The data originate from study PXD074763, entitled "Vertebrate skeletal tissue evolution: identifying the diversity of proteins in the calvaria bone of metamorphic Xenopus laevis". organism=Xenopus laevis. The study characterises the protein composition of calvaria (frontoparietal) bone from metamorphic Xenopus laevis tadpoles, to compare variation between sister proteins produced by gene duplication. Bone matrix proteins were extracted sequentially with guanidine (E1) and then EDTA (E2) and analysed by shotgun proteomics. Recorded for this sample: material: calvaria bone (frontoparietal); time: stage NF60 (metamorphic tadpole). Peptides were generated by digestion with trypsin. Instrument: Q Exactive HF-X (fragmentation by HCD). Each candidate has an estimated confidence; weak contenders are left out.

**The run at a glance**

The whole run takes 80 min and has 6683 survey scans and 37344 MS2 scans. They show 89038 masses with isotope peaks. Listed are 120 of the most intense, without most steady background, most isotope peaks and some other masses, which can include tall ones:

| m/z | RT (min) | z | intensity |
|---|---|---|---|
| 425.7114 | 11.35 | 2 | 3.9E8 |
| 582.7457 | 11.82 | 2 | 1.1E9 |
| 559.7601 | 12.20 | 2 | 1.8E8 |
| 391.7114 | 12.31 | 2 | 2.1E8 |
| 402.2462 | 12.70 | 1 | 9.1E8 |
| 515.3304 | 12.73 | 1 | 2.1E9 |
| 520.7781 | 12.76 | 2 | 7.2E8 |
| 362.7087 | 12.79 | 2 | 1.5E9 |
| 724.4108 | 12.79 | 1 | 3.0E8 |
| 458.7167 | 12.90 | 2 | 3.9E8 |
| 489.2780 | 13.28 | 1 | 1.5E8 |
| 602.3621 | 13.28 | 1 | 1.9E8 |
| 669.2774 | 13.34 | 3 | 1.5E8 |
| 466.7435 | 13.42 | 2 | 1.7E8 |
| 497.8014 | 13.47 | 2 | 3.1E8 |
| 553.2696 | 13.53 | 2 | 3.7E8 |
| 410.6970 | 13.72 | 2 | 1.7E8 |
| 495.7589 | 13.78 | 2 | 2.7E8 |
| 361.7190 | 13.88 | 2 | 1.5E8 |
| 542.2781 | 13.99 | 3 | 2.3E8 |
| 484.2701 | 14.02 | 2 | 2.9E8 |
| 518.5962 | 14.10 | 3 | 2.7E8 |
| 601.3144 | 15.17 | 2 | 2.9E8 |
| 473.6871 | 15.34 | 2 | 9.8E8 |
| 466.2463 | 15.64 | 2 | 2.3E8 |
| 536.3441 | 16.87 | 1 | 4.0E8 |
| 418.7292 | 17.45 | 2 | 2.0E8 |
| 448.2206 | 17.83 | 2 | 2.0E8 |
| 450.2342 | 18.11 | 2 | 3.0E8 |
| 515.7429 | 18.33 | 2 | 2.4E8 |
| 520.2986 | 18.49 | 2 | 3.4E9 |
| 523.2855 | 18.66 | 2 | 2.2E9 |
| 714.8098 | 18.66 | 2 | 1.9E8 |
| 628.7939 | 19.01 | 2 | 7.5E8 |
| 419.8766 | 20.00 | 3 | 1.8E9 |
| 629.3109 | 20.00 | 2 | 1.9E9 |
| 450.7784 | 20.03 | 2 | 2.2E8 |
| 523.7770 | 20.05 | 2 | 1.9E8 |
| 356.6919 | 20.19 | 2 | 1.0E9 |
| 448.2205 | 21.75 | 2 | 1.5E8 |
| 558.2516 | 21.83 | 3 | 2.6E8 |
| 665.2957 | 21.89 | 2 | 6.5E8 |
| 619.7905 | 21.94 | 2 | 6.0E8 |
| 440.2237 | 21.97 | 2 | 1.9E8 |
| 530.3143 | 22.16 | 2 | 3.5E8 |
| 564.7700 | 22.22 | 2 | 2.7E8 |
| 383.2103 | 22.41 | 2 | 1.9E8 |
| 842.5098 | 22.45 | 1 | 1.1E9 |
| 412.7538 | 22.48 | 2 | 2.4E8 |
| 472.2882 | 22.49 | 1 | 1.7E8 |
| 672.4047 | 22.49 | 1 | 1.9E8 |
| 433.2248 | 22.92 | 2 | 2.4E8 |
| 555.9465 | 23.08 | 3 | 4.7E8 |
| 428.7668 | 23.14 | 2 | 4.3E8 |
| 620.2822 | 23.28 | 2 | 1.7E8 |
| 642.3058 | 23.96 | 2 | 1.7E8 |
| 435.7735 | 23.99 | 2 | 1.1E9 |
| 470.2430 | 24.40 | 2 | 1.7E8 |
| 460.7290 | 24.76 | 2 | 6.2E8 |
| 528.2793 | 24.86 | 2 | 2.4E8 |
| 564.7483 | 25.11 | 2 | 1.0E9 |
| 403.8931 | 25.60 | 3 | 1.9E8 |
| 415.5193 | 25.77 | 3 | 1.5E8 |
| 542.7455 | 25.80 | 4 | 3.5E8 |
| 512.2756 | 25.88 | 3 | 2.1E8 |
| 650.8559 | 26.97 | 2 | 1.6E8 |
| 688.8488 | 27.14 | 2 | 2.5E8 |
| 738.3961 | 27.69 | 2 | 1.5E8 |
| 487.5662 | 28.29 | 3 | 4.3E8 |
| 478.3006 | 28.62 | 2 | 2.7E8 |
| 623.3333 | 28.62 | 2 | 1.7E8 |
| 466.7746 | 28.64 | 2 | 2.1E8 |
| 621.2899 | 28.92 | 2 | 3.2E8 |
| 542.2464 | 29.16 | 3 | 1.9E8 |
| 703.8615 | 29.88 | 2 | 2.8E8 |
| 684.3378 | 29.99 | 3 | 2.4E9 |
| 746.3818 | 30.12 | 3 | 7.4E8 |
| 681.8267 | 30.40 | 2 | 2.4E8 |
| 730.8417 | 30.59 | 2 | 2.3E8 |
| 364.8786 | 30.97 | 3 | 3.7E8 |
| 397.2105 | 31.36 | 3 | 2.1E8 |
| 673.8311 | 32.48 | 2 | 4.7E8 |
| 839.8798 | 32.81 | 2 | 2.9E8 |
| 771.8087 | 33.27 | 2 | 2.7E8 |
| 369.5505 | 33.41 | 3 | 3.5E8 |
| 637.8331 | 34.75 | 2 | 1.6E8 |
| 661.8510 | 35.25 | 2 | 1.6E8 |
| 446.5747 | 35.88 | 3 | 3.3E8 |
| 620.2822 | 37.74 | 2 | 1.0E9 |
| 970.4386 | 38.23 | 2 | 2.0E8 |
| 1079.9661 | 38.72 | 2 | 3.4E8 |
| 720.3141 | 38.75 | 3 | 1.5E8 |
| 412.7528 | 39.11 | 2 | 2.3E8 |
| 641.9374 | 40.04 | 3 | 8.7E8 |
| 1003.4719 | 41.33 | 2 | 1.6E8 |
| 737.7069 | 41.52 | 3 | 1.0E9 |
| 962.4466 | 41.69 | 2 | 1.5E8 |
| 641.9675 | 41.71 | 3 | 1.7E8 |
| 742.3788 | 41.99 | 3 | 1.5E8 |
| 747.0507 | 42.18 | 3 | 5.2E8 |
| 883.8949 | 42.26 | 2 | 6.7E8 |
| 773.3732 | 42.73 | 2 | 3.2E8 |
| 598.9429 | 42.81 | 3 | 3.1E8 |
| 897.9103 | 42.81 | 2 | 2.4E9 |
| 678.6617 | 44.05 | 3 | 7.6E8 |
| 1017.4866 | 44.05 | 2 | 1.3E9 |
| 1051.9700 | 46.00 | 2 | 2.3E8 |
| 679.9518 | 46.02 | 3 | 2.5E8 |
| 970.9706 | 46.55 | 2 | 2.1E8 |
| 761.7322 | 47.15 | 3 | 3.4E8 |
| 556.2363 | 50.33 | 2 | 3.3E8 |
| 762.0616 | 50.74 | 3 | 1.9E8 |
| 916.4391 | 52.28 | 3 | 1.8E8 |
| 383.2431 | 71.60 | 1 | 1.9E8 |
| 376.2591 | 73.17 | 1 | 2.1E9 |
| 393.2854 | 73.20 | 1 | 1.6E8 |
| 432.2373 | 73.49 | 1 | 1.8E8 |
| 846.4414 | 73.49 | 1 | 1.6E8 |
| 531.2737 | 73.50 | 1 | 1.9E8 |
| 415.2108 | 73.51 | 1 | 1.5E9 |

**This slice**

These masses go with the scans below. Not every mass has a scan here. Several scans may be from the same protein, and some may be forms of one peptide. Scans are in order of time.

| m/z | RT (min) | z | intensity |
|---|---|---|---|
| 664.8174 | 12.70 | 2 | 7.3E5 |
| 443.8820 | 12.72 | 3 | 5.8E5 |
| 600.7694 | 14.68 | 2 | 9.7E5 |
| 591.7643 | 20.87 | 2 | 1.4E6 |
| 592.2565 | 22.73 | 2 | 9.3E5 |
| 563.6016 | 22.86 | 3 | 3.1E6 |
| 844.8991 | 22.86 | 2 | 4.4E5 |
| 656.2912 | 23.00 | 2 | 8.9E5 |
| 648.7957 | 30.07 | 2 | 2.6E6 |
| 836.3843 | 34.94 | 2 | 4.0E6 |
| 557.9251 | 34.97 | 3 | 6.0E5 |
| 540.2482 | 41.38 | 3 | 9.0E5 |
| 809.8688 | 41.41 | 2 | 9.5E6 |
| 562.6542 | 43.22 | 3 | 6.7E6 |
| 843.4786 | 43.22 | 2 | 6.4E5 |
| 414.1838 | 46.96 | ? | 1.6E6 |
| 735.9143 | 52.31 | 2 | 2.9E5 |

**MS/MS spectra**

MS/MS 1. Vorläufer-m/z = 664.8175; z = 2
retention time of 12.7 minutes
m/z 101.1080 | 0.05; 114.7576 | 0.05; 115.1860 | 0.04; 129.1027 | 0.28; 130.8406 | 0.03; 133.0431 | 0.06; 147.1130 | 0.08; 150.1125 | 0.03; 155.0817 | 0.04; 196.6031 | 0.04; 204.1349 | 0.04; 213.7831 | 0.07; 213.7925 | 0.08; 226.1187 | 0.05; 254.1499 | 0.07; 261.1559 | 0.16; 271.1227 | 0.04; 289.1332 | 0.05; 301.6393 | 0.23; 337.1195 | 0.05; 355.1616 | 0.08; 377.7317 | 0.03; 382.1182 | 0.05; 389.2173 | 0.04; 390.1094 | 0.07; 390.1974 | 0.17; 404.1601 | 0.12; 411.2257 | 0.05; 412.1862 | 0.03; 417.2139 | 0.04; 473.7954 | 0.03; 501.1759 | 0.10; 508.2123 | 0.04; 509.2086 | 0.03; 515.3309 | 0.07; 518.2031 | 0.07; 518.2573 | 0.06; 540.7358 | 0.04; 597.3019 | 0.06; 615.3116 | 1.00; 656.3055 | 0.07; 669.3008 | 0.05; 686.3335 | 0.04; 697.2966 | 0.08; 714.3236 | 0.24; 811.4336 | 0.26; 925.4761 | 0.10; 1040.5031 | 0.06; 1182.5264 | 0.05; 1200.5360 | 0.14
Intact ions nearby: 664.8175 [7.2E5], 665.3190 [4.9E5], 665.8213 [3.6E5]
Top candidate: KC(cam)DNPVPQEGGK [0.99]
Labelled peaks:
a1	101.1080
y1-H2O	129.1027
imm(C(cam))	133.0431
y1	147.1130
y2	204.1349
int. PQ	226.1187
y3	261.1559
b2-H2O	271.1227
b2	289.1332
int. PQE	355.1616
int. C(cam)DN	390.1094
y4	390.1974
b3	404.1601
int. PQEG	412.1862
b4-NH3	501.1759
b4	518.2031
y5	518.2573
y6-H2O	597.3019
y6	615.3116
precursor-NH3^2	656.3055
a6	686.3335
b6-NH3	697.2966
b6	714.3236
y8	811.4336
y9	925.4761
y10	1040.5031
b11	1182.5264
y11	1200.5360

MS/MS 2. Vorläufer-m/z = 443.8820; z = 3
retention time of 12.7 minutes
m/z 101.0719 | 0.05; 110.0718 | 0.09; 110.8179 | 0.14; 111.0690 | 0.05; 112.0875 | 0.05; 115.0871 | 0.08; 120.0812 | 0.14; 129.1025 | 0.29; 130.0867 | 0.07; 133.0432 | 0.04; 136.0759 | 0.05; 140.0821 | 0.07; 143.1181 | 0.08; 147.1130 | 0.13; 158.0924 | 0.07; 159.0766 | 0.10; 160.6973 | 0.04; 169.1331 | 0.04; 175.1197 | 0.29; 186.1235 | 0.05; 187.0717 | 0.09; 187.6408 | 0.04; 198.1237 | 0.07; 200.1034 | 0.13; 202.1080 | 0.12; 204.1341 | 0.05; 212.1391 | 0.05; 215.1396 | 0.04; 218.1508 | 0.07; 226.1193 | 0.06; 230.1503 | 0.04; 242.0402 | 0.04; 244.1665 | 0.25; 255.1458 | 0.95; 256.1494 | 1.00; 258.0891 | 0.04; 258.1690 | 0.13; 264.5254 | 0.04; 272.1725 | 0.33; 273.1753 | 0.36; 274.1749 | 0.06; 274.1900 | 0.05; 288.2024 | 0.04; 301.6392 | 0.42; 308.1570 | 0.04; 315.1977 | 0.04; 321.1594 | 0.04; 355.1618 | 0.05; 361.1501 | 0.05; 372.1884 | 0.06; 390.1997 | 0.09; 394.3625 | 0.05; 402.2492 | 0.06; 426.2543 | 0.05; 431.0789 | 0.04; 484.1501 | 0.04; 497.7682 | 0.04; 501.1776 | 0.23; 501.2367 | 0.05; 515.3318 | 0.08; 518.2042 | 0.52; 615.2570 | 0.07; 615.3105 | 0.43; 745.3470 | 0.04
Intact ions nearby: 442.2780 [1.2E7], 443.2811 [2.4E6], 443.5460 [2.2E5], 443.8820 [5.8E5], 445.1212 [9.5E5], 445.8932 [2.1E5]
Top candidate: KC(cam)DNPVPQEGGK isolated at M+1 [0.99]
Labelled peaks:
imm(Q)	101.0719
y1-H2O	129.1025
y1-NH3	130.0867
imm(C(cam))	133.0432
y1	147.1130
y2-H2O	186.1235
y2	204.1341
y6^2	308.1570
int. PQE	355.1618
y4-H2O	372.1884
y4	390.1997
b4-NH3	501.1776
y5-NH3	501.2367
b4	518.2042
b5	615.2570
y6	615.3105

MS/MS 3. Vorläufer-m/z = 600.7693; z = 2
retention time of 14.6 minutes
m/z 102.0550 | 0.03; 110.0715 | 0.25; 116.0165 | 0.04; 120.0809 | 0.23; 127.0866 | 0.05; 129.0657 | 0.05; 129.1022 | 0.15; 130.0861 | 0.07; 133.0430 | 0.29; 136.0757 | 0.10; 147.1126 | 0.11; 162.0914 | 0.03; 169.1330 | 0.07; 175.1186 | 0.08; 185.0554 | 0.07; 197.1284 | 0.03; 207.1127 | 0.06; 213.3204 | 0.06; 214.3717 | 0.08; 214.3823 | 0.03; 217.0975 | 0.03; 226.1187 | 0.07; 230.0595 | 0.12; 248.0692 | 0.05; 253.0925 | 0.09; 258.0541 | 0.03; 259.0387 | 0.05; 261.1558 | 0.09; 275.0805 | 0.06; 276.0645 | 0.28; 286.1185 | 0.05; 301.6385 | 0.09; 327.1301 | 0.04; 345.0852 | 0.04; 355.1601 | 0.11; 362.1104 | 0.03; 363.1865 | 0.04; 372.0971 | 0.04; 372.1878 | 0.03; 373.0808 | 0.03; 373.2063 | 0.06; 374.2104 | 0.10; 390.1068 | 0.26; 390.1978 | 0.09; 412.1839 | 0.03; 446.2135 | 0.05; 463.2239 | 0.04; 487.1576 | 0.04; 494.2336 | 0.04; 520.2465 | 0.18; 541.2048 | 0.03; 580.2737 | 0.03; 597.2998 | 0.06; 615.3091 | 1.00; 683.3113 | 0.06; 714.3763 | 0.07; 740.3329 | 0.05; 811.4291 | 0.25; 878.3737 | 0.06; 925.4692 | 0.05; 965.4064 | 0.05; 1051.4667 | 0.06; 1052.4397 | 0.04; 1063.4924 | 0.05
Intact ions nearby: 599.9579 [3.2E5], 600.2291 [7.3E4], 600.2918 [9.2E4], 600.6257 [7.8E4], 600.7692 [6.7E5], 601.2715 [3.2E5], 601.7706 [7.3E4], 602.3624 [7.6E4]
Against scan 1, the neutral mass is about 128.10 Da lighter. The peaks in common include scan 1's y1, y3, y4, y6, y8 and y9. Shifted by that mass: that scan's b3 to 276.0645 (b2 here), b4 to 390.1068 (b3 here).
Top candidate: C(cam)DNPVPQEGGK [0.99]
Labelled peaks:
imm(E)	102.0550
y1-H2O	129.1022
y1-NH3	130.0861
a1	133.0430
y1	147.1126
int. PV-CO	169.1330
int. PV	197.1284
int. PQ	226.1187
a2	248.0692
b2-H2O	258.0541
y3	261.1558
b2	276.0645
int. DNP	327.1301
int. PQE	355.1601
a3	362.1104
b3-H2O	372.0971
y4-H2O	372.1878
b3-NH3	373.0808
b3	390.1068
y4	390.1978
int. PQEG	412.1839
b4	487.1576
y6-H2O	597.2998
y6	615.3091
y7	714.3763
y8	811.4291
y9	925.4692

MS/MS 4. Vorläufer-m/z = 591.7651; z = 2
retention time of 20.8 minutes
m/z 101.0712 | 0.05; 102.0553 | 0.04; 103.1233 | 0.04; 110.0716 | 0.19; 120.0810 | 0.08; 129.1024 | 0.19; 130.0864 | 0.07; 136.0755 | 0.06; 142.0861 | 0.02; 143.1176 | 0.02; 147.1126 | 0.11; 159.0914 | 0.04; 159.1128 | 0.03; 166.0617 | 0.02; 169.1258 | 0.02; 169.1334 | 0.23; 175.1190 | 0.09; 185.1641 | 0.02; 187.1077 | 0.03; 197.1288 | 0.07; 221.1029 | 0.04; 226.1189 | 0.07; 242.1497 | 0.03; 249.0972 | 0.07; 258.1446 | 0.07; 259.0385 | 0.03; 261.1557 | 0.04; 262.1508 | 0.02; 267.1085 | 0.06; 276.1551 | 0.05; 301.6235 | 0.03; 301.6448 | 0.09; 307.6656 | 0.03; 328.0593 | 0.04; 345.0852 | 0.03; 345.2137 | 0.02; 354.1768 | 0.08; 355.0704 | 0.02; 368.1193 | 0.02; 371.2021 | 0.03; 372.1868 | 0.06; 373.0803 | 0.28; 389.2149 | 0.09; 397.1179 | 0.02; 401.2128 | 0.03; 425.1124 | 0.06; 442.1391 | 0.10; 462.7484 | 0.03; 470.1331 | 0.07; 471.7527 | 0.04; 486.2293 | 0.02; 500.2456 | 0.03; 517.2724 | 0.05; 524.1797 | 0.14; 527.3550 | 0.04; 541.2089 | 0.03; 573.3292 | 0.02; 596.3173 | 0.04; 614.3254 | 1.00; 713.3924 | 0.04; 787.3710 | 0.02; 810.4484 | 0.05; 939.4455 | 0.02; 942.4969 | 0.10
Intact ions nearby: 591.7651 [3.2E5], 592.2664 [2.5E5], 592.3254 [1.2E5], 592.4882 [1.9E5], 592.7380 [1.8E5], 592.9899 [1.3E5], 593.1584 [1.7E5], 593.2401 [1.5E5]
Top candidate: C(pyrocam)DNPVPQQGGK [0.75]
Labelled peaks:
imm(Q)	101.0712
y1-H2O	129.1024
y1-NH3	130.0864
y1	147.1126
int. PV-CO	169.1334
y2-NH3	187.1077
int. PV	197.1288
int. PQ	226.1189
b2	259.0385
y3	261.1557
y6^2	307.6656
a3	345.0852
int. PQQ	354.1768
b3-H2O	355.0704
y4-H2O	371.2021
y4-NH3	372.1868
b3	373.0803
y4	389.2149
a4	442.1391
y9^2	462.7484
b4	470.1331
y5-NH3	500.2456
y5	517.2724
y6	614.3254
y7	713.3924
y8	810.4484

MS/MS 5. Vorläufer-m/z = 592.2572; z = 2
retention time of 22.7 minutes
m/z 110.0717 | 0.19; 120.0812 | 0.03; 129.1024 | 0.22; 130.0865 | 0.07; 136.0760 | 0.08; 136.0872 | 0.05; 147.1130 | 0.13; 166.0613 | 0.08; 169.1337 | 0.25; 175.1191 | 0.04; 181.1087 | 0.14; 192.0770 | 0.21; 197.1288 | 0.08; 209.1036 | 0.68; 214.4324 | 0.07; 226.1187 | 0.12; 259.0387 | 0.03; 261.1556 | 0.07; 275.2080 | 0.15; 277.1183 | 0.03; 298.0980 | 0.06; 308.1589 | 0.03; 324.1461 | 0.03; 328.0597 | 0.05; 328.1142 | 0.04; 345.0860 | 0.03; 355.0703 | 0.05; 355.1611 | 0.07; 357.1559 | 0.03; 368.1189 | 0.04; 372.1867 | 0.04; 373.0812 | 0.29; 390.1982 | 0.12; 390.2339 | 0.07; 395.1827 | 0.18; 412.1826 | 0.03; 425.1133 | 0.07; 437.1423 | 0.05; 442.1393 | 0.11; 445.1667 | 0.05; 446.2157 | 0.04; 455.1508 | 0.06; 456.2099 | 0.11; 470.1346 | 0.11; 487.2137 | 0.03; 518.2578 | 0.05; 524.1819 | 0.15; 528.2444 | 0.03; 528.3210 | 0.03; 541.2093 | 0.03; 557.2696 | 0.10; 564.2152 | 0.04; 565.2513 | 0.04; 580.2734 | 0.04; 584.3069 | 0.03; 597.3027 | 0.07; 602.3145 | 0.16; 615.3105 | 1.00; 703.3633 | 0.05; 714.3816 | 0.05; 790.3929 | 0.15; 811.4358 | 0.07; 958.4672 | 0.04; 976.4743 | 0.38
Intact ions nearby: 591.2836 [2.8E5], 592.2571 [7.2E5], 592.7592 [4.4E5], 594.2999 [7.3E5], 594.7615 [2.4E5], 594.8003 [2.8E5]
Compared with scan 3, the neutral mass is about 17.02 Da lighter. Recurring here: scan 3's y1, y3, y4, y6, y7 and y8. Shifted by that mass: that scan's b2 to 259.0387, b3 to 373.0812, b4 to 470.1346.
Top candidate: C(pyrocam)DNPVPQEGGK [0.75]
Labelled peaks:
y1-H2O	129.1024
y1-NH3	130.0865
y1	147.1130
b2	259.0387
y3	261.1556
y6^2	308.1589
a3	345.0860
b3-H2O	355.0703
int. PQE	355.1611
y4-H2O	372.1867
b3	373.0812
y4	390.1982
int. PQEG	412.1826
a4	442.1393
b4	470.1346
y5	518.2578
y6-H2O	597.3027
y6	615.3105
y7	714.3816
y8	811.4358

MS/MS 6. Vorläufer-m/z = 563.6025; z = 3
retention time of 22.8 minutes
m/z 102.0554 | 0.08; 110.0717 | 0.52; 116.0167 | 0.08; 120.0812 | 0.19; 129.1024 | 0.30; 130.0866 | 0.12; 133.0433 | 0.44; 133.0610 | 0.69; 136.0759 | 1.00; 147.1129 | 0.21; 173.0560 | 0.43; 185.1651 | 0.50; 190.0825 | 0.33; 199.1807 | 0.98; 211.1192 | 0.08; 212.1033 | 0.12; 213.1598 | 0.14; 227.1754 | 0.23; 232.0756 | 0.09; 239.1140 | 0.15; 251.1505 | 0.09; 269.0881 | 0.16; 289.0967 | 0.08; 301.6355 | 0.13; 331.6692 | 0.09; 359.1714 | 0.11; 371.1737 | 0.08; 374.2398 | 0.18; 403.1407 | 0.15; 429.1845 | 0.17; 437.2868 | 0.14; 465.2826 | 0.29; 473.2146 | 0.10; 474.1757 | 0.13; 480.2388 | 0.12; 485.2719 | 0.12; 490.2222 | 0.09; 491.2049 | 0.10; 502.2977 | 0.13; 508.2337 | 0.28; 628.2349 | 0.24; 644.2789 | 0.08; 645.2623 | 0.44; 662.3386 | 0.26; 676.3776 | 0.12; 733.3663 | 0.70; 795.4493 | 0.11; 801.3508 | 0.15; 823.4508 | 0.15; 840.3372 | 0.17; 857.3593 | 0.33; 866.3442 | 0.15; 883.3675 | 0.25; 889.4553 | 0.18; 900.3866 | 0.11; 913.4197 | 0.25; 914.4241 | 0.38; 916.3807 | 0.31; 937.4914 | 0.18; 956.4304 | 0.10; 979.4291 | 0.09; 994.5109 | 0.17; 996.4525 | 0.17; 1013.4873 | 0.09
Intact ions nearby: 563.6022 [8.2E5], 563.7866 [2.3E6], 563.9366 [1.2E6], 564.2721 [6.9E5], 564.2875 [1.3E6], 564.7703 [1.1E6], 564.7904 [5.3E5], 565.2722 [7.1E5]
Top candidate: C(cam)PLHYEGVAC(cam)QNIK [0.99]
Labelled peaks:
imm(E)	102.0554
imm(H)	110.0717
y1-H2O	129.1024
y1-NH3	130.0866
a1	133.0433
imm(Y)	136.0759
y1	147.1129
y5^2	331.6692
b3	371.1737
y3	374.2398
int. C(cam)QN	403.1407
b7^2	429.1845
int. AC(cam)QN	474.1757
a4	480.2388
y4-NH3	485.2719
b4-H2O	490.2222
y4	502.2977
b4	508.2337
y6	733.3663
b7	857.3593
y8	889.4553
b8	956.4304

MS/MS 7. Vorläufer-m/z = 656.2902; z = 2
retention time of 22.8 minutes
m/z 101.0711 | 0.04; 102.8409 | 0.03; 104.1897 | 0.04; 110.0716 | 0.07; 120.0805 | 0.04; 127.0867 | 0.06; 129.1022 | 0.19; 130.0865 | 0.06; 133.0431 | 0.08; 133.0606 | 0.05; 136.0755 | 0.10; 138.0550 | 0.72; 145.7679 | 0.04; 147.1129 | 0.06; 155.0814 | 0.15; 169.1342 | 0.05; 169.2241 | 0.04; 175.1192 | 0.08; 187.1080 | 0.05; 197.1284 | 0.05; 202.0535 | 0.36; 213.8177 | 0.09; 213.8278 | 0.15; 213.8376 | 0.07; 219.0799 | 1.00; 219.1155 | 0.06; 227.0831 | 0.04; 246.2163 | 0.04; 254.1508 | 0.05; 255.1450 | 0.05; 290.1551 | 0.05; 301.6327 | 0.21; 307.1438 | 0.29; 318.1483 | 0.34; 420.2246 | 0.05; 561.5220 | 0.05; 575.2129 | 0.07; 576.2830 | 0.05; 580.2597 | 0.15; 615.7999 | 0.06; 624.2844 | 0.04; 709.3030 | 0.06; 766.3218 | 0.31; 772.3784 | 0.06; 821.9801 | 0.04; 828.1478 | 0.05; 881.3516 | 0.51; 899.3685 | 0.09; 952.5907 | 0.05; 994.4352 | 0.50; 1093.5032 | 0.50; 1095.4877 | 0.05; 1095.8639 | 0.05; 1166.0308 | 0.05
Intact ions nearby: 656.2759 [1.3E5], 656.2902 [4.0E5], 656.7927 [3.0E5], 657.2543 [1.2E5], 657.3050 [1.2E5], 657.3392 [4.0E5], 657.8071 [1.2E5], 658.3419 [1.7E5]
Top candidate: AM(ox)VIDGEC(cam)IC(cam)K [0.99]
Labelled peaks:
y1-H2O	129.1022
y1-NH3	130.0865
imm(C(cam))	133.0431
y1	147.1129
b2-CH4SO	155.0814
b2	219.0799
b3-CH4SO	254.1508
a3	290.1551
y2	307.1438
b3	318.1483
y3	420.2246
y4	580.2597
y5	709.3030
y6	766.3218
y7	881.3516
y8	994.4352
y9	1093.5032

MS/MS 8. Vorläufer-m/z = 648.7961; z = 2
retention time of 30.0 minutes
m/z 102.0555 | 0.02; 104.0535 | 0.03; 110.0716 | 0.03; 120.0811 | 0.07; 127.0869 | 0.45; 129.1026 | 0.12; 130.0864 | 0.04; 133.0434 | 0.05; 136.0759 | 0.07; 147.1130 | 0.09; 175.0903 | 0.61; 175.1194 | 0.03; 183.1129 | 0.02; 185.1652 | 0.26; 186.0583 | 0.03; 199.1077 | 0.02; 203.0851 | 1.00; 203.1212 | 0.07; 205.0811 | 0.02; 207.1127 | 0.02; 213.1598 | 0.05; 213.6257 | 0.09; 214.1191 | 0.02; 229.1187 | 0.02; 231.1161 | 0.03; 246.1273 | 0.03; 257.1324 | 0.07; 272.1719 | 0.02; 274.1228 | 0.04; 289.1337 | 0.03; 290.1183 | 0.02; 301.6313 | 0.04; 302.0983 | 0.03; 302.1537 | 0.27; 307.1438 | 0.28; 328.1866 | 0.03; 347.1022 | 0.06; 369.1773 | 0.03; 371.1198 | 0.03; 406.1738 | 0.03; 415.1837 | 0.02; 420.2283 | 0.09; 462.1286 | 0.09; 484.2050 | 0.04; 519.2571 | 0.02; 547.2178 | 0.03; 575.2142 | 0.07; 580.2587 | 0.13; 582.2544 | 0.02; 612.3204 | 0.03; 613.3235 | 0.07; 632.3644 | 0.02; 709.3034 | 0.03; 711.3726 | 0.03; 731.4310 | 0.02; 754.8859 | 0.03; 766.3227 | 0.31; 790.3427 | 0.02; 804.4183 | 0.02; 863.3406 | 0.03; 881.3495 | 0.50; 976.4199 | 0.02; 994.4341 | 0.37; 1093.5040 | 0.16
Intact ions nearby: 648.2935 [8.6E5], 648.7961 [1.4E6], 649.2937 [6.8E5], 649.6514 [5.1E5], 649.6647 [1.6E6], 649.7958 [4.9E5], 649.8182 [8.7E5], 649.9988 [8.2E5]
Top candidate: AMVIDGEC(cam)IC(cam)K isolated at M+1 [0.99]
Labelled peaks:
imm(E)	102.0555
imm(M)	104.0535
y1-H2O	129.1026
y1-NH3	130.0864
imm(C(cam))	133.0434
y1	147.1130
a2	175.0903
int. VI-CO	185.1652
b2	203.0851
int. MV-CO	203.1212
int. VI	213.1598
int. ID	229.1187
int. MV	231.1161
int. C(cam)I-CO	246.1273
int. C(cam)I	274.1228
y2-H2O	289.1337
y2-NH3	290.1183
int. DGE	302.0983
b3	302.1537
y2	307.1438
int. VID	328.1866
int. GEC(cam)	347.1022
int. IDGE	415.1837
y3	420.2283
int. DGEC(cam)	462.1286
y4	580.2587
y5	709.3034
y6	766.3227
y7-H2O	863.3406
y7	881.3495
y8-H2O	976.4199
y8	994.4341
y9	1093.5040

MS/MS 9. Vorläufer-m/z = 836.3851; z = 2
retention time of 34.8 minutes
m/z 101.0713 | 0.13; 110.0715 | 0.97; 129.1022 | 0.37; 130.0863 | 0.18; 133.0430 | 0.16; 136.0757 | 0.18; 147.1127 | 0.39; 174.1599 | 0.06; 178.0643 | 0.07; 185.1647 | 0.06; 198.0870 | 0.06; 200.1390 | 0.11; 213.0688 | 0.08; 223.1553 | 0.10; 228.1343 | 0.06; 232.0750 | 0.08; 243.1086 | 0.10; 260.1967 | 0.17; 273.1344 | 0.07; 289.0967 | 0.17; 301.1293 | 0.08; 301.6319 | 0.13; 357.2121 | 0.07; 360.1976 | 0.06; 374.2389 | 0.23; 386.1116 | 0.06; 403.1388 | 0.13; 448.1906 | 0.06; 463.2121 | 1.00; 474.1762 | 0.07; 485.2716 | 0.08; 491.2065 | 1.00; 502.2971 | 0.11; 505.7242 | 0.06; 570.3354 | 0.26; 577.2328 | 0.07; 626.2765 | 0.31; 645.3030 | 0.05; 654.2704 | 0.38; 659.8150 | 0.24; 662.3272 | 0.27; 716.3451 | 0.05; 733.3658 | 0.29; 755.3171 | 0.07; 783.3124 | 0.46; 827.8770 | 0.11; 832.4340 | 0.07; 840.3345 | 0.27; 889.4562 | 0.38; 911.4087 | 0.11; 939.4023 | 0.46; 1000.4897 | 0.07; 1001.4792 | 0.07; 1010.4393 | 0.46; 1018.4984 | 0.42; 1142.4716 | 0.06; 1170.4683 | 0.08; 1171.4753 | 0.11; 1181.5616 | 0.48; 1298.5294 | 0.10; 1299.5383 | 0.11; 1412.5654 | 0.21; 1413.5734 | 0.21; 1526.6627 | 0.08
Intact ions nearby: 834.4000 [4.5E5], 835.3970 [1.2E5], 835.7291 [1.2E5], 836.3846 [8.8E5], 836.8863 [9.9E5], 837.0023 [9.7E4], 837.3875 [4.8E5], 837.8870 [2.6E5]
Relative to scan 6, this peptide measures about 17.03 Da lighter. The peaks in common include that scan's y1, y3, y4, y6 and y8. Shifted by that mass: scan 6's b4 to 491.2065, b7 to 840.3345, b8 to 939.4023.
Top candidate: C(pyrocam)PLHYEGVAC(cam)QNIK [0.70]
Labelled peaks:
imm(Q)	101.0713
imm(H)	110.0715
y1-H2O	129.1022
y1-NH3	130.0863
imm(C(cam))	133.0430
imm(Y)	136.0757
y1	147.1127
int. NI-CO	200.1390
a2	213.0688
int. NI	228.1343
int. AC(cam)	232.0750
int. QN	243.1086
y2	260.1967
int. HY-CO	273.1344
int. C(cam)Q	289.0967
int. HY	301.1293
y3-NH3	357.2121
y3	374.2389
int. C(cam)QN	403.1388
a4	463.2121
int. AC(cam)QN	474.1762
y4-NH3	485.2716
b4	491.2065
y4	502.2971
b9^2	505.7242
a5	626.2765
y5-NH3	645.3030
b5	654.2704
y11^2	659.8150
y5	662.3272
y6	733.3658
a6	755.3171
b6	783.3124
precursor-NH3^2	827.8770
y7	832.4340
b7	840.3345
y8	889.4562
a8	911.4087
b8	939.4023
y9-H2O	1000.4897
y9-NH3	1001.4792
b9	1010.4393
y9	1018.4984
a10	1142.4716
b10	1170.4683
b10+i	1171.4753
y10	1181.5616
b11	1298.5294
b11+i	1299.5383
b12	1412.5654
b12+i	1413.5734

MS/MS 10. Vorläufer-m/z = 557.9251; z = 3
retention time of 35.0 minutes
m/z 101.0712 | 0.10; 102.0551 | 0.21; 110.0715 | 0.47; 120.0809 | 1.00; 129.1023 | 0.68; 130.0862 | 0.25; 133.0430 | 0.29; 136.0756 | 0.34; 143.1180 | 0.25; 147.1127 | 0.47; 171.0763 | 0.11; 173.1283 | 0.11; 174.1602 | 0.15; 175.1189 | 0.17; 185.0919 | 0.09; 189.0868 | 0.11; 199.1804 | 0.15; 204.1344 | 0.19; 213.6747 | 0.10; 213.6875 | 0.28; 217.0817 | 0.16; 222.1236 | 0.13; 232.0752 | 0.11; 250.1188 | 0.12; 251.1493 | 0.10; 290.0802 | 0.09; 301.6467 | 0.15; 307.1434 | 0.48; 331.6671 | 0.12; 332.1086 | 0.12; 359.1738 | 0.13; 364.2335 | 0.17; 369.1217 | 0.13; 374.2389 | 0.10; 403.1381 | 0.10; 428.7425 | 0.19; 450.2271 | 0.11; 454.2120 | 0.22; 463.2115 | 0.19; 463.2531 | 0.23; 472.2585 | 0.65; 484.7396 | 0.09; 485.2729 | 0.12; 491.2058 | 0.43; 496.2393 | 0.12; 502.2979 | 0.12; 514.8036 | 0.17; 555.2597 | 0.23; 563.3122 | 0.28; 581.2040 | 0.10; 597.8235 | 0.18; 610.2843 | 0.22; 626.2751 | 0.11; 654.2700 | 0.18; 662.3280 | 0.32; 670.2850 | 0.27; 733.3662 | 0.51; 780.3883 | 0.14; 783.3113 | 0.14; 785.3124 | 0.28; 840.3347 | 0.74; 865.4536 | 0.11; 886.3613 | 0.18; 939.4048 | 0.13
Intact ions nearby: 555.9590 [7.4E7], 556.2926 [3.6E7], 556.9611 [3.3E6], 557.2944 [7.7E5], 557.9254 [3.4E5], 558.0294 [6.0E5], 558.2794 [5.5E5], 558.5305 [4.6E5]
Relative to scan 6, this peptide measures about 17.03 Da lighter. Recurring here: scan 6's y1, y3, y4, y5^2 and y6. Moved by the same mass: scan 6's b4 to 491.2058, b7 to 840.3347, b8 to 939.4048.
Top candidate: C(pyrocam)PLHYEGVAC(cam)QNIK [0.70]
Labelled peaks:
imm(Q)	101.0712
imm(E)	102.0551
imm(H)	110.0715
y1-H2O	129.1023
y1-NH3	130.0862
imm(C(cam))	133.0430
imm(Y)	136.0756
y1	147.1127
y5^2	331.6671
y3	374.2389
int. C(cam)QN	403.1381
a4	463.2115
y4-NH3	485.2729
b4	491.2058
y4	502.2979
a5	626.2751
b5	654.2700
y5	662.3280
y6	733.3662
b6	783.3113
b7	840.3347
b8	939.4048

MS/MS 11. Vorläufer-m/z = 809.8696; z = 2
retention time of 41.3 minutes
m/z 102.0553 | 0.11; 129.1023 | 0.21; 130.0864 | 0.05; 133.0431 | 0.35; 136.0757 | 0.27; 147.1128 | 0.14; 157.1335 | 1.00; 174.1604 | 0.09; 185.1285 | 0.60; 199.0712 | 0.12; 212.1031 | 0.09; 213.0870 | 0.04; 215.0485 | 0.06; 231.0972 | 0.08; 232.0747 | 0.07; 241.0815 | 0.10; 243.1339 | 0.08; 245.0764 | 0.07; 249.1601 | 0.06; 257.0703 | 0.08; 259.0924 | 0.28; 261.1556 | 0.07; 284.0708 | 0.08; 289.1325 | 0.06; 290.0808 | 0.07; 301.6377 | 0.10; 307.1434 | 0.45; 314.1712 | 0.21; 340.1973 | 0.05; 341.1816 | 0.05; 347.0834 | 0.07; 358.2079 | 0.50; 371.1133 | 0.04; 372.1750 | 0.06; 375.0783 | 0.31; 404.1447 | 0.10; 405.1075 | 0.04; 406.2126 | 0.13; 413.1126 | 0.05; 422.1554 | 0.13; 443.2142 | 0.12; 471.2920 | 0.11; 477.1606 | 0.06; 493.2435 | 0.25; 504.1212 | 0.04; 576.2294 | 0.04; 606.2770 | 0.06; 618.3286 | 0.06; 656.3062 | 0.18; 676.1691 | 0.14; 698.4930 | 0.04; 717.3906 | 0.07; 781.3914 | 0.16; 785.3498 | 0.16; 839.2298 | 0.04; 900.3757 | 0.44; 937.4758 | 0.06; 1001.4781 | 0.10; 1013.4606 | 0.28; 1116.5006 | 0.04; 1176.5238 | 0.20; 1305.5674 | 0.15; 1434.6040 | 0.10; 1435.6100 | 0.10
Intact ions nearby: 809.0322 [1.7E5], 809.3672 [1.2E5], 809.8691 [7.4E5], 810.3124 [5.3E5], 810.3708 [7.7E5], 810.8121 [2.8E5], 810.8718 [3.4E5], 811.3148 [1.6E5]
Top candidate: AIEEYIDEYSVC(cam)K [0.99]
Labelled peaks:
imm(E)	102.0553
y1-H2O	129.1023
y1-NH3	130.0864
imm(C(cam))	133.0431
imm(Y)	136.0757
y1	147.1128
a2	157.1335
b2	185.1285
int. EE-CO	231.0972
int. EE-H2O	241.0815
int. IE	243.1339
int. DE	245.0764
int. EE	259.0924
y2-H2O	289.1325
y2	307.1434
b3	314.1712
int. IEE	372.1750
int. EEY-H2O	404.1447
y3	406.2126
int. EEY	422.1554
b4	443.2142
y4	493.2435
b5	606.2770
y5	656.3062
y6	785.3498
y7	900.3757
y8	1013.4606
y9	1176.5238
y10	1305.5674
y11	1434.6040
y11+i	1435.6100

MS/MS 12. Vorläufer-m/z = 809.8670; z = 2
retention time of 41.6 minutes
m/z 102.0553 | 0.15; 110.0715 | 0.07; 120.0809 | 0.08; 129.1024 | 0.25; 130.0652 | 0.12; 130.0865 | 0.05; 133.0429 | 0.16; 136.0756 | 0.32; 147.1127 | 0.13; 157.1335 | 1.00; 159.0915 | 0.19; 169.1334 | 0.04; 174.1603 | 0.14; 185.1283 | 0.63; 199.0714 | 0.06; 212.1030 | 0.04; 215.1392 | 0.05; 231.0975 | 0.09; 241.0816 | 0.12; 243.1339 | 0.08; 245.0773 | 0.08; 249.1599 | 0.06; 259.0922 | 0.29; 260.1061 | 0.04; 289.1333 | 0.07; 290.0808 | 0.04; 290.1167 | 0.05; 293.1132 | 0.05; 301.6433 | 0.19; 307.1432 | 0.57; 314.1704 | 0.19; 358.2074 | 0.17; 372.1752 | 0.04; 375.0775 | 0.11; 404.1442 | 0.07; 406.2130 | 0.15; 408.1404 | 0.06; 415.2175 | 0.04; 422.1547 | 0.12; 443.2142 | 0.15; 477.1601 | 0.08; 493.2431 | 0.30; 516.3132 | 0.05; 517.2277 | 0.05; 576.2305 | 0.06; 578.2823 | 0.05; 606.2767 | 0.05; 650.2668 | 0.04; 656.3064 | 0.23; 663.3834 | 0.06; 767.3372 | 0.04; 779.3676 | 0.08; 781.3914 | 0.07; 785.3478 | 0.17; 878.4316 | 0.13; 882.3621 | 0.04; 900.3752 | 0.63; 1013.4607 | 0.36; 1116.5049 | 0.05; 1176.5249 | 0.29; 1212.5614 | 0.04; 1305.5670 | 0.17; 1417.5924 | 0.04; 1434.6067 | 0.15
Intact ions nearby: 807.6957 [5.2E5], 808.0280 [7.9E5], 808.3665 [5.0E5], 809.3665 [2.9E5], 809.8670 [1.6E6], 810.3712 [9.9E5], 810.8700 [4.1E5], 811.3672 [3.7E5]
The same precursor as scan 11 and at about the same time. Shared peaks include that scan's y4, y5, y6, y7, y8, y9, y10 and y11.
Top candidate: AIEEYIDEYSVC(cam)K [0.99]
Labelled peaks:
imm(E)	102.0553
y1-H2O	129.1024
y1-NH3	130.0865
imm(C(cam))	133.0429
imm(Y)	136.0756
y1	147.1127
a2	157.1335
b2	185.1283
int. IE-CO	215.1392
int. EE-CO	231.0975
int. EE-H2O	241.0816
int. IE	243.1339
int. DE	245.0773
int. EE	259.0922
int. VC(cam)	260.1061
y2-H2O	289.1333
y2-NH3	290.1167
int. EY	293.1132
y2	307.1432
b3	314.1704
int. IEE	372.1752
int. EEY-H2O	404.1442
y3	406.2130
int. DEY	408.1404
a4	415.2175
int. EEY	422.1547
b4	443.2142
y4	493.2431
a5	578.2823
b5	606.2767
y5	656.3064
y6-H2O	767.3372
y6	785.3478
y7-H2O	882.3621
y7	900.3752
y8	1013.4607
y9	1176.5249
y10	1305.5670
y11-NH3	1417.5924
y11	1434.6067

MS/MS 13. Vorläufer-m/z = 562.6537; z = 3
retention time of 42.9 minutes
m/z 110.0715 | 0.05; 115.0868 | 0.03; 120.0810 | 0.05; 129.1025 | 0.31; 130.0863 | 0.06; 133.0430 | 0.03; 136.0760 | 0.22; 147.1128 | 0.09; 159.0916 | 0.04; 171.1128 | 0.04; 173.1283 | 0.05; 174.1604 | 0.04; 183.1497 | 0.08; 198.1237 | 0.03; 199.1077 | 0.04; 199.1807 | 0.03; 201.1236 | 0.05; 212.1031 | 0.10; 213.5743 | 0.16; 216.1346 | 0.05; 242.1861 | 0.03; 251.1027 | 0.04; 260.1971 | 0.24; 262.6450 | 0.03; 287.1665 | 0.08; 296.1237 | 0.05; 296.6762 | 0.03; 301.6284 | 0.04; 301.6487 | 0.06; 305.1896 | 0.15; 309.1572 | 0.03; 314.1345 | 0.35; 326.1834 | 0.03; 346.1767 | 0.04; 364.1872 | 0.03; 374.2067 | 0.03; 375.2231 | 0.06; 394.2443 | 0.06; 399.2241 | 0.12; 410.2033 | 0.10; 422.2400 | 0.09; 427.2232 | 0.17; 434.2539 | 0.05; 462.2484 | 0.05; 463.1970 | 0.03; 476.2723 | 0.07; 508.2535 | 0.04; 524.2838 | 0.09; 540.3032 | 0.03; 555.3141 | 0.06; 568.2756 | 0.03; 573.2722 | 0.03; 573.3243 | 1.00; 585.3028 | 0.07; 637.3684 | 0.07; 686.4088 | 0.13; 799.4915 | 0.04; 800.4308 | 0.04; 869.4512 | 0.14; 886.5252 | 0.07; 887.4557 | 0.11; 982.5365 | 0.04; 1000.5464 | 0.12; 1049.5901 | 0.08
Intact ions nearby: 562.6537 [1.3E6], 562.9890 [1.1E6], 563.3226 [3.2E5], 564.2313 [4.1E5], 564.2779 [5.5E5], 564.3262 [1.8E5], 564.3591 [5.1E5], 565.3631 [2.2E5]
Top candidate: SKPNPIYSLIPTDIK [0.99]
Labelled peaks:
y1-H2O	129.1025
y1-NH3	130.0863
imm(Y)	136.0760
y1	147.1128
int. SL-CO	173.1283
b2-H2O	198.1237
b2-NH3	199.1077
int. SL	201.1236
int. PN	212.1031
b2	216.1346
y2-H2O	242.1861
int. YS	251.1027
y2	260.1971
b5^2	262.6450
y5^2	287.1665
int. PTD-H2O	296.1237
int. PNP	309.1572
int. PTD	314.1345
int. IYS-H2O	346.1767
int. IYS	364.1872
int. PIY	374.2067
y3	375.2231
b4-NH3	410.2033
int. PNPI	422.2400
y4	476.2723
b5	524.2838
y5-H2O	555.3141
y5	573.3243
int. PNPIY	585.3028
b6	637.3684
y6	686.4088
y7	799.4915
b7	800.4308
b8-H2O	869.4512
y8	886.5252
b8	887.4557
b9-H2O	982.5365
b9	1000.5464
y9	1049.5901

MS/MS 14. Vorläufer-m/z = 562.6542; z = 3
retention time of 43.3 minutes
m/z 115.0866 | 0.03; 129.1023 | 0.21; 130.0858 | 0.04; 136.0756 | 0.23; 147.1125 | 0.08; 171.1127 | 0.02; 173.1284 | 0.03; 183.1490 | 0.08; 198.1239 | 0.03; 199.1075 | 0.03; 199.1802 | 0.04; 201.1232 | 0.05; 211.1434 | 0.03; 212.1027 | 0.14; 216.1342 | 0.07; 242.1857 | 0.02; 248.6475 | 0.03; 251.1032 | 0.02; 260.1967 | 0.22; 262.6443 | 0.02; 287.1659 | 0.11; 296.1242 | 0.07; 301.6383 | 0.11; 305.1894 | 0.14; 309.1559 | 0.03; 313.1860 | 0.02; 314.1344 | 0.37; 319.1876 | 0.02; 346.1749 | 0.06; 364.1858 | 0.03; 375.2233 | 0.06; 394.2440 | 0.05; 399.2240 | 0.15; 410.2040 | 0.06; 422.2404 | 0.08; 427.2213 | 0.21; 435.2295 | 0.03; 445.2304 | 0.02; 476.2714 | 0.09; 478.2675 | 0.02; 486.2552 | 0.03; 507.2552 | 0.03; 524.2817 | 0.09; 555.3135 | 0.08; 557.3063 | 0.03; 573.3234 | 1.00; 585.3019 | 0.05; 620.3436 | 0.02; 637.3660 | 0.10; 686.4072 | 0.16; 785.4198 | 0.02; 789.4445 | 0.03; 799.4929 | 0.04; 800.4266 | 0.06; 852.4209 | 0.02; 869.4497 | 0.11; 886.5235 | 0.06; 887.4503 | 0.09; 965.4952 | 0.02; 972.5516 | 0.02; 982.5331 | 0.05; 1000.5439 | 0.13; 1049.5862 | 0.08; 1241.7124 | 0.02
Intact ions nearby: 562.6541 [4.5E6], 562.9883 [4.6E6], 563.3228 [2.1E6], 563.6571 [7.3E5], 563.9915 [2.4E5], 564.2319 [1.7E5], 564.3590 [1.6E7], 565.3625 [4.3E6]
Same precursor as scan 13 and at about the same time. Shared peaks include that scan's y3, y4, y5, y5^2, y6, y7, y8 and y9.
Top candidate: SKPNPIYSLIPTDIK [0.99]
Labelled peaks:
y1-H2O	129.1023
y1-NH3	130.0858
imm(Y)	136.0756
y1	147.1125
int. SL-CO	173.1284
int. PI-CO	183.1490
b2-H2O	198.1239
b2-NH3	199.1075
int. SL	201.1232
int. PI	211.1434
int. PN	212.1027
b2	216.1342
y2-H2O	242.1857
int. YS	251.1032
y2	260.1967
b5^2	262.6443
y5^2	287.1659
int. PTD-H2O	296.1242
int. PNP	309.1559
b3	313.1860
int. PTD	314.1344
b6^2	319.1876
int. IYS-H2O	346.1749
int. IYS	364.1858
y3	375.2233
b4-NH3	410.2040
int. PNPI	422.2404
int. IPTD	427.2213
b8-H2O^2	435.2295
y4	476.2714
b5-NH3	507.2552
b5	524.2817
y5-H2O	555.3135
y5	573.3234
int. PNPIY	585.3019
b6-NH3	620.3436
b6	637.3660
y6	686.4072
y7	799.4929
b7	800.4266
b8-H2O	869.4497
y8	886.5235
a9	972.5516
b9-H2O	982.5331
b9	1000.5439
y9	1049.5862
y11-H2O	1241.7124

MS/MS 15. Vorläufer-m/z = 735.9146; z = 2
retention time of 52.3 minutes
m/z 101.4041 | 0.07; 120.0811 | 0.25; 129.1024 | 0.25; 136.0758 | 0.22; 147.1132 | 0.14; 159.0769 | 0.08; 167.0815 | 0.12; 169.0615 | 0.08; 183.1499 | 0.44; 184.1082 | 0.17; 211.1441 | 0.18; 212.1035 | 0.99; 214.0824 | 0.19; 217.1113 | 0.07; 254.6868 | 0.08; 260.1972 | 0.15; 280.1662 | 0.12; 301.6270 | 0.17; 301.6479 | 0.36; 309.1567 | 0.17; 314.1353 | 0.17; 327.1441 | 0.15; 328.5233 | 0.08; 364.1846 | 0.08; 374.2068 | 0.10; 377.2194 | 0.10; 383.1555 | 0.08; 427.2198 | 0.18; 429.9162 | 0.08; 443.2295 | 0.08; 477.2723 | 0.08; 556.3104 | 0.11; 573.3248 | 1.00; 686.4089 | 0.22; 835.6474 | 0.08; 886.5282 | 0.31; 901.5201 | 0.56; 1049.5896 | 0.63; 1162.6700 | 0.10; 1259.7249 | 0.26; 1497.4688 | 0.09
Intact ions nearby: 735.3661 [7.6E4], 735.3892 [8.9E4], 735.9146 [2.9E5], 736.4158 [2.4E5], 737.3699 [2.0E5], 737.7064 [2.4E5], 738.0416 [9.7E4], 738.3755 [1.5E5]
Compared with scan 13, this peptide measures about 215.12 Da lighter. The peaks in common include that scan's y1, y2, y5, y6, y8 and y9. Moved by the same mass: scan 13's b5 to 309.1567 (b3 here).
Top candidate: PNPIYSLIPTDIK [0.99]
Labelled peaks:
y1-H2O	129.1024
imm(Y)	136.0758
y1	147.1132
int. PI-CO	183.1499
a2	184.1082
int. PI	211.1441
b2	212.1035
y2	260.1972
b3	309.1567
int. PTD	314.1353
int. IYS	364.1846
int. PIY	374.2068
int. IPTD	427.2198
int. IYSL	477.2723
y5	573.3248
y6	686.4089
y8	886.5282
y9	1049.5896
y10	1162.6700
y11	1259.7249

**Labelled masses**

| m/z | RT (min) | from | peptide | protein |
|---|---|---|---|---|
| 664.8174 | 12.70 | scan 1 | KC(cam)DNPVPQEGGK | c9.L (or a close relative) |
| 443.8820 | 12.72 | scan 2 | KC(cam)DNPVPQEGGK isolated at M+1 | c9.L (or a close relative) |
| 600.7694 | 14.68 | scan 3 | C(cam)DNPVPQEGGK | c9.L (or a close relative) |
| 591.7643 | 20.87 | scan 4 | C(pyrocam)DNPVPQQGGK (uncertain) | c9.L, if the peptide is right |
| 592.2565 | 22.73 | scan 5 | C(pyrocam)DNPVPQEGGK (uncertain) | c9.L (or a close relative), if the peptide is right |
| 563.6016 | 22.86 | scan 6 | C(cam)PLHYEGVAC(cam)QNIK | c9.L |
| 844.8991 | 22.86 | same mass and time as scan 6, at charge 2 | C(cam)PLHYEGVAC(cam)QNIK | c9.L |
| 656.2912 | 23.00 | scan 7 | AM(ox)VIDGEC(cam)IC(cam)K | c9.L |
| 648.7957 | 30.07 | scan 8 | AMVIDGEC(cam)IC(cam)K isolated at M+1 | c9.L |
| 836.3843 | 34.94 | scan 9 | C(pyrocam)PLHYEGVAC(cam)QNIK (uncertain) | c9.L, if the peptide is right |
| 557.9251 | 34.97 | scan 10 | C(pyrocam)PLHYEGVAC(cam)QNIK (uncertain) | c9.L, if the peptide is right |
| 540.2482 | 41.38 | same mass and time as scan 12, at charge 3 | AIEEYIDEYSVC(cam)K | c9.L |
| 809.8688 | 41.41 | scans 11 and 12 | AIEEYIDEYSVC(cam)K | c9.L |
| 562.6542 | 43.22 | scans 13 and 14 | SKPNPIYSLIPTDIK | c9.L |
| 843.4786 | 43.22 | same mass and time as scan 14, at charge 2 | SKPNPIYSLIPTDIK | c9.L |
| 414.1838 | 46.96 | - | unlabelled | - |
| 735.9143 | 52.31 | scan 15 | PNPIYSLIPTDIK | c9.L |

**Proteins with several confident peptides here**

- Scans 1, 2, 3, 6, 7, 8, 11, 12, 13, 14 and 15: 7 peptides of Complement component C9 (c9.L, A0A8J1N0U6). These scans cover residues 518-532, 544-556, 566-590 and 624-635 of its 649 residues. 2 of the peptides could also come from a close relative. Scans 4, 5, 9 and 10 may belong here too.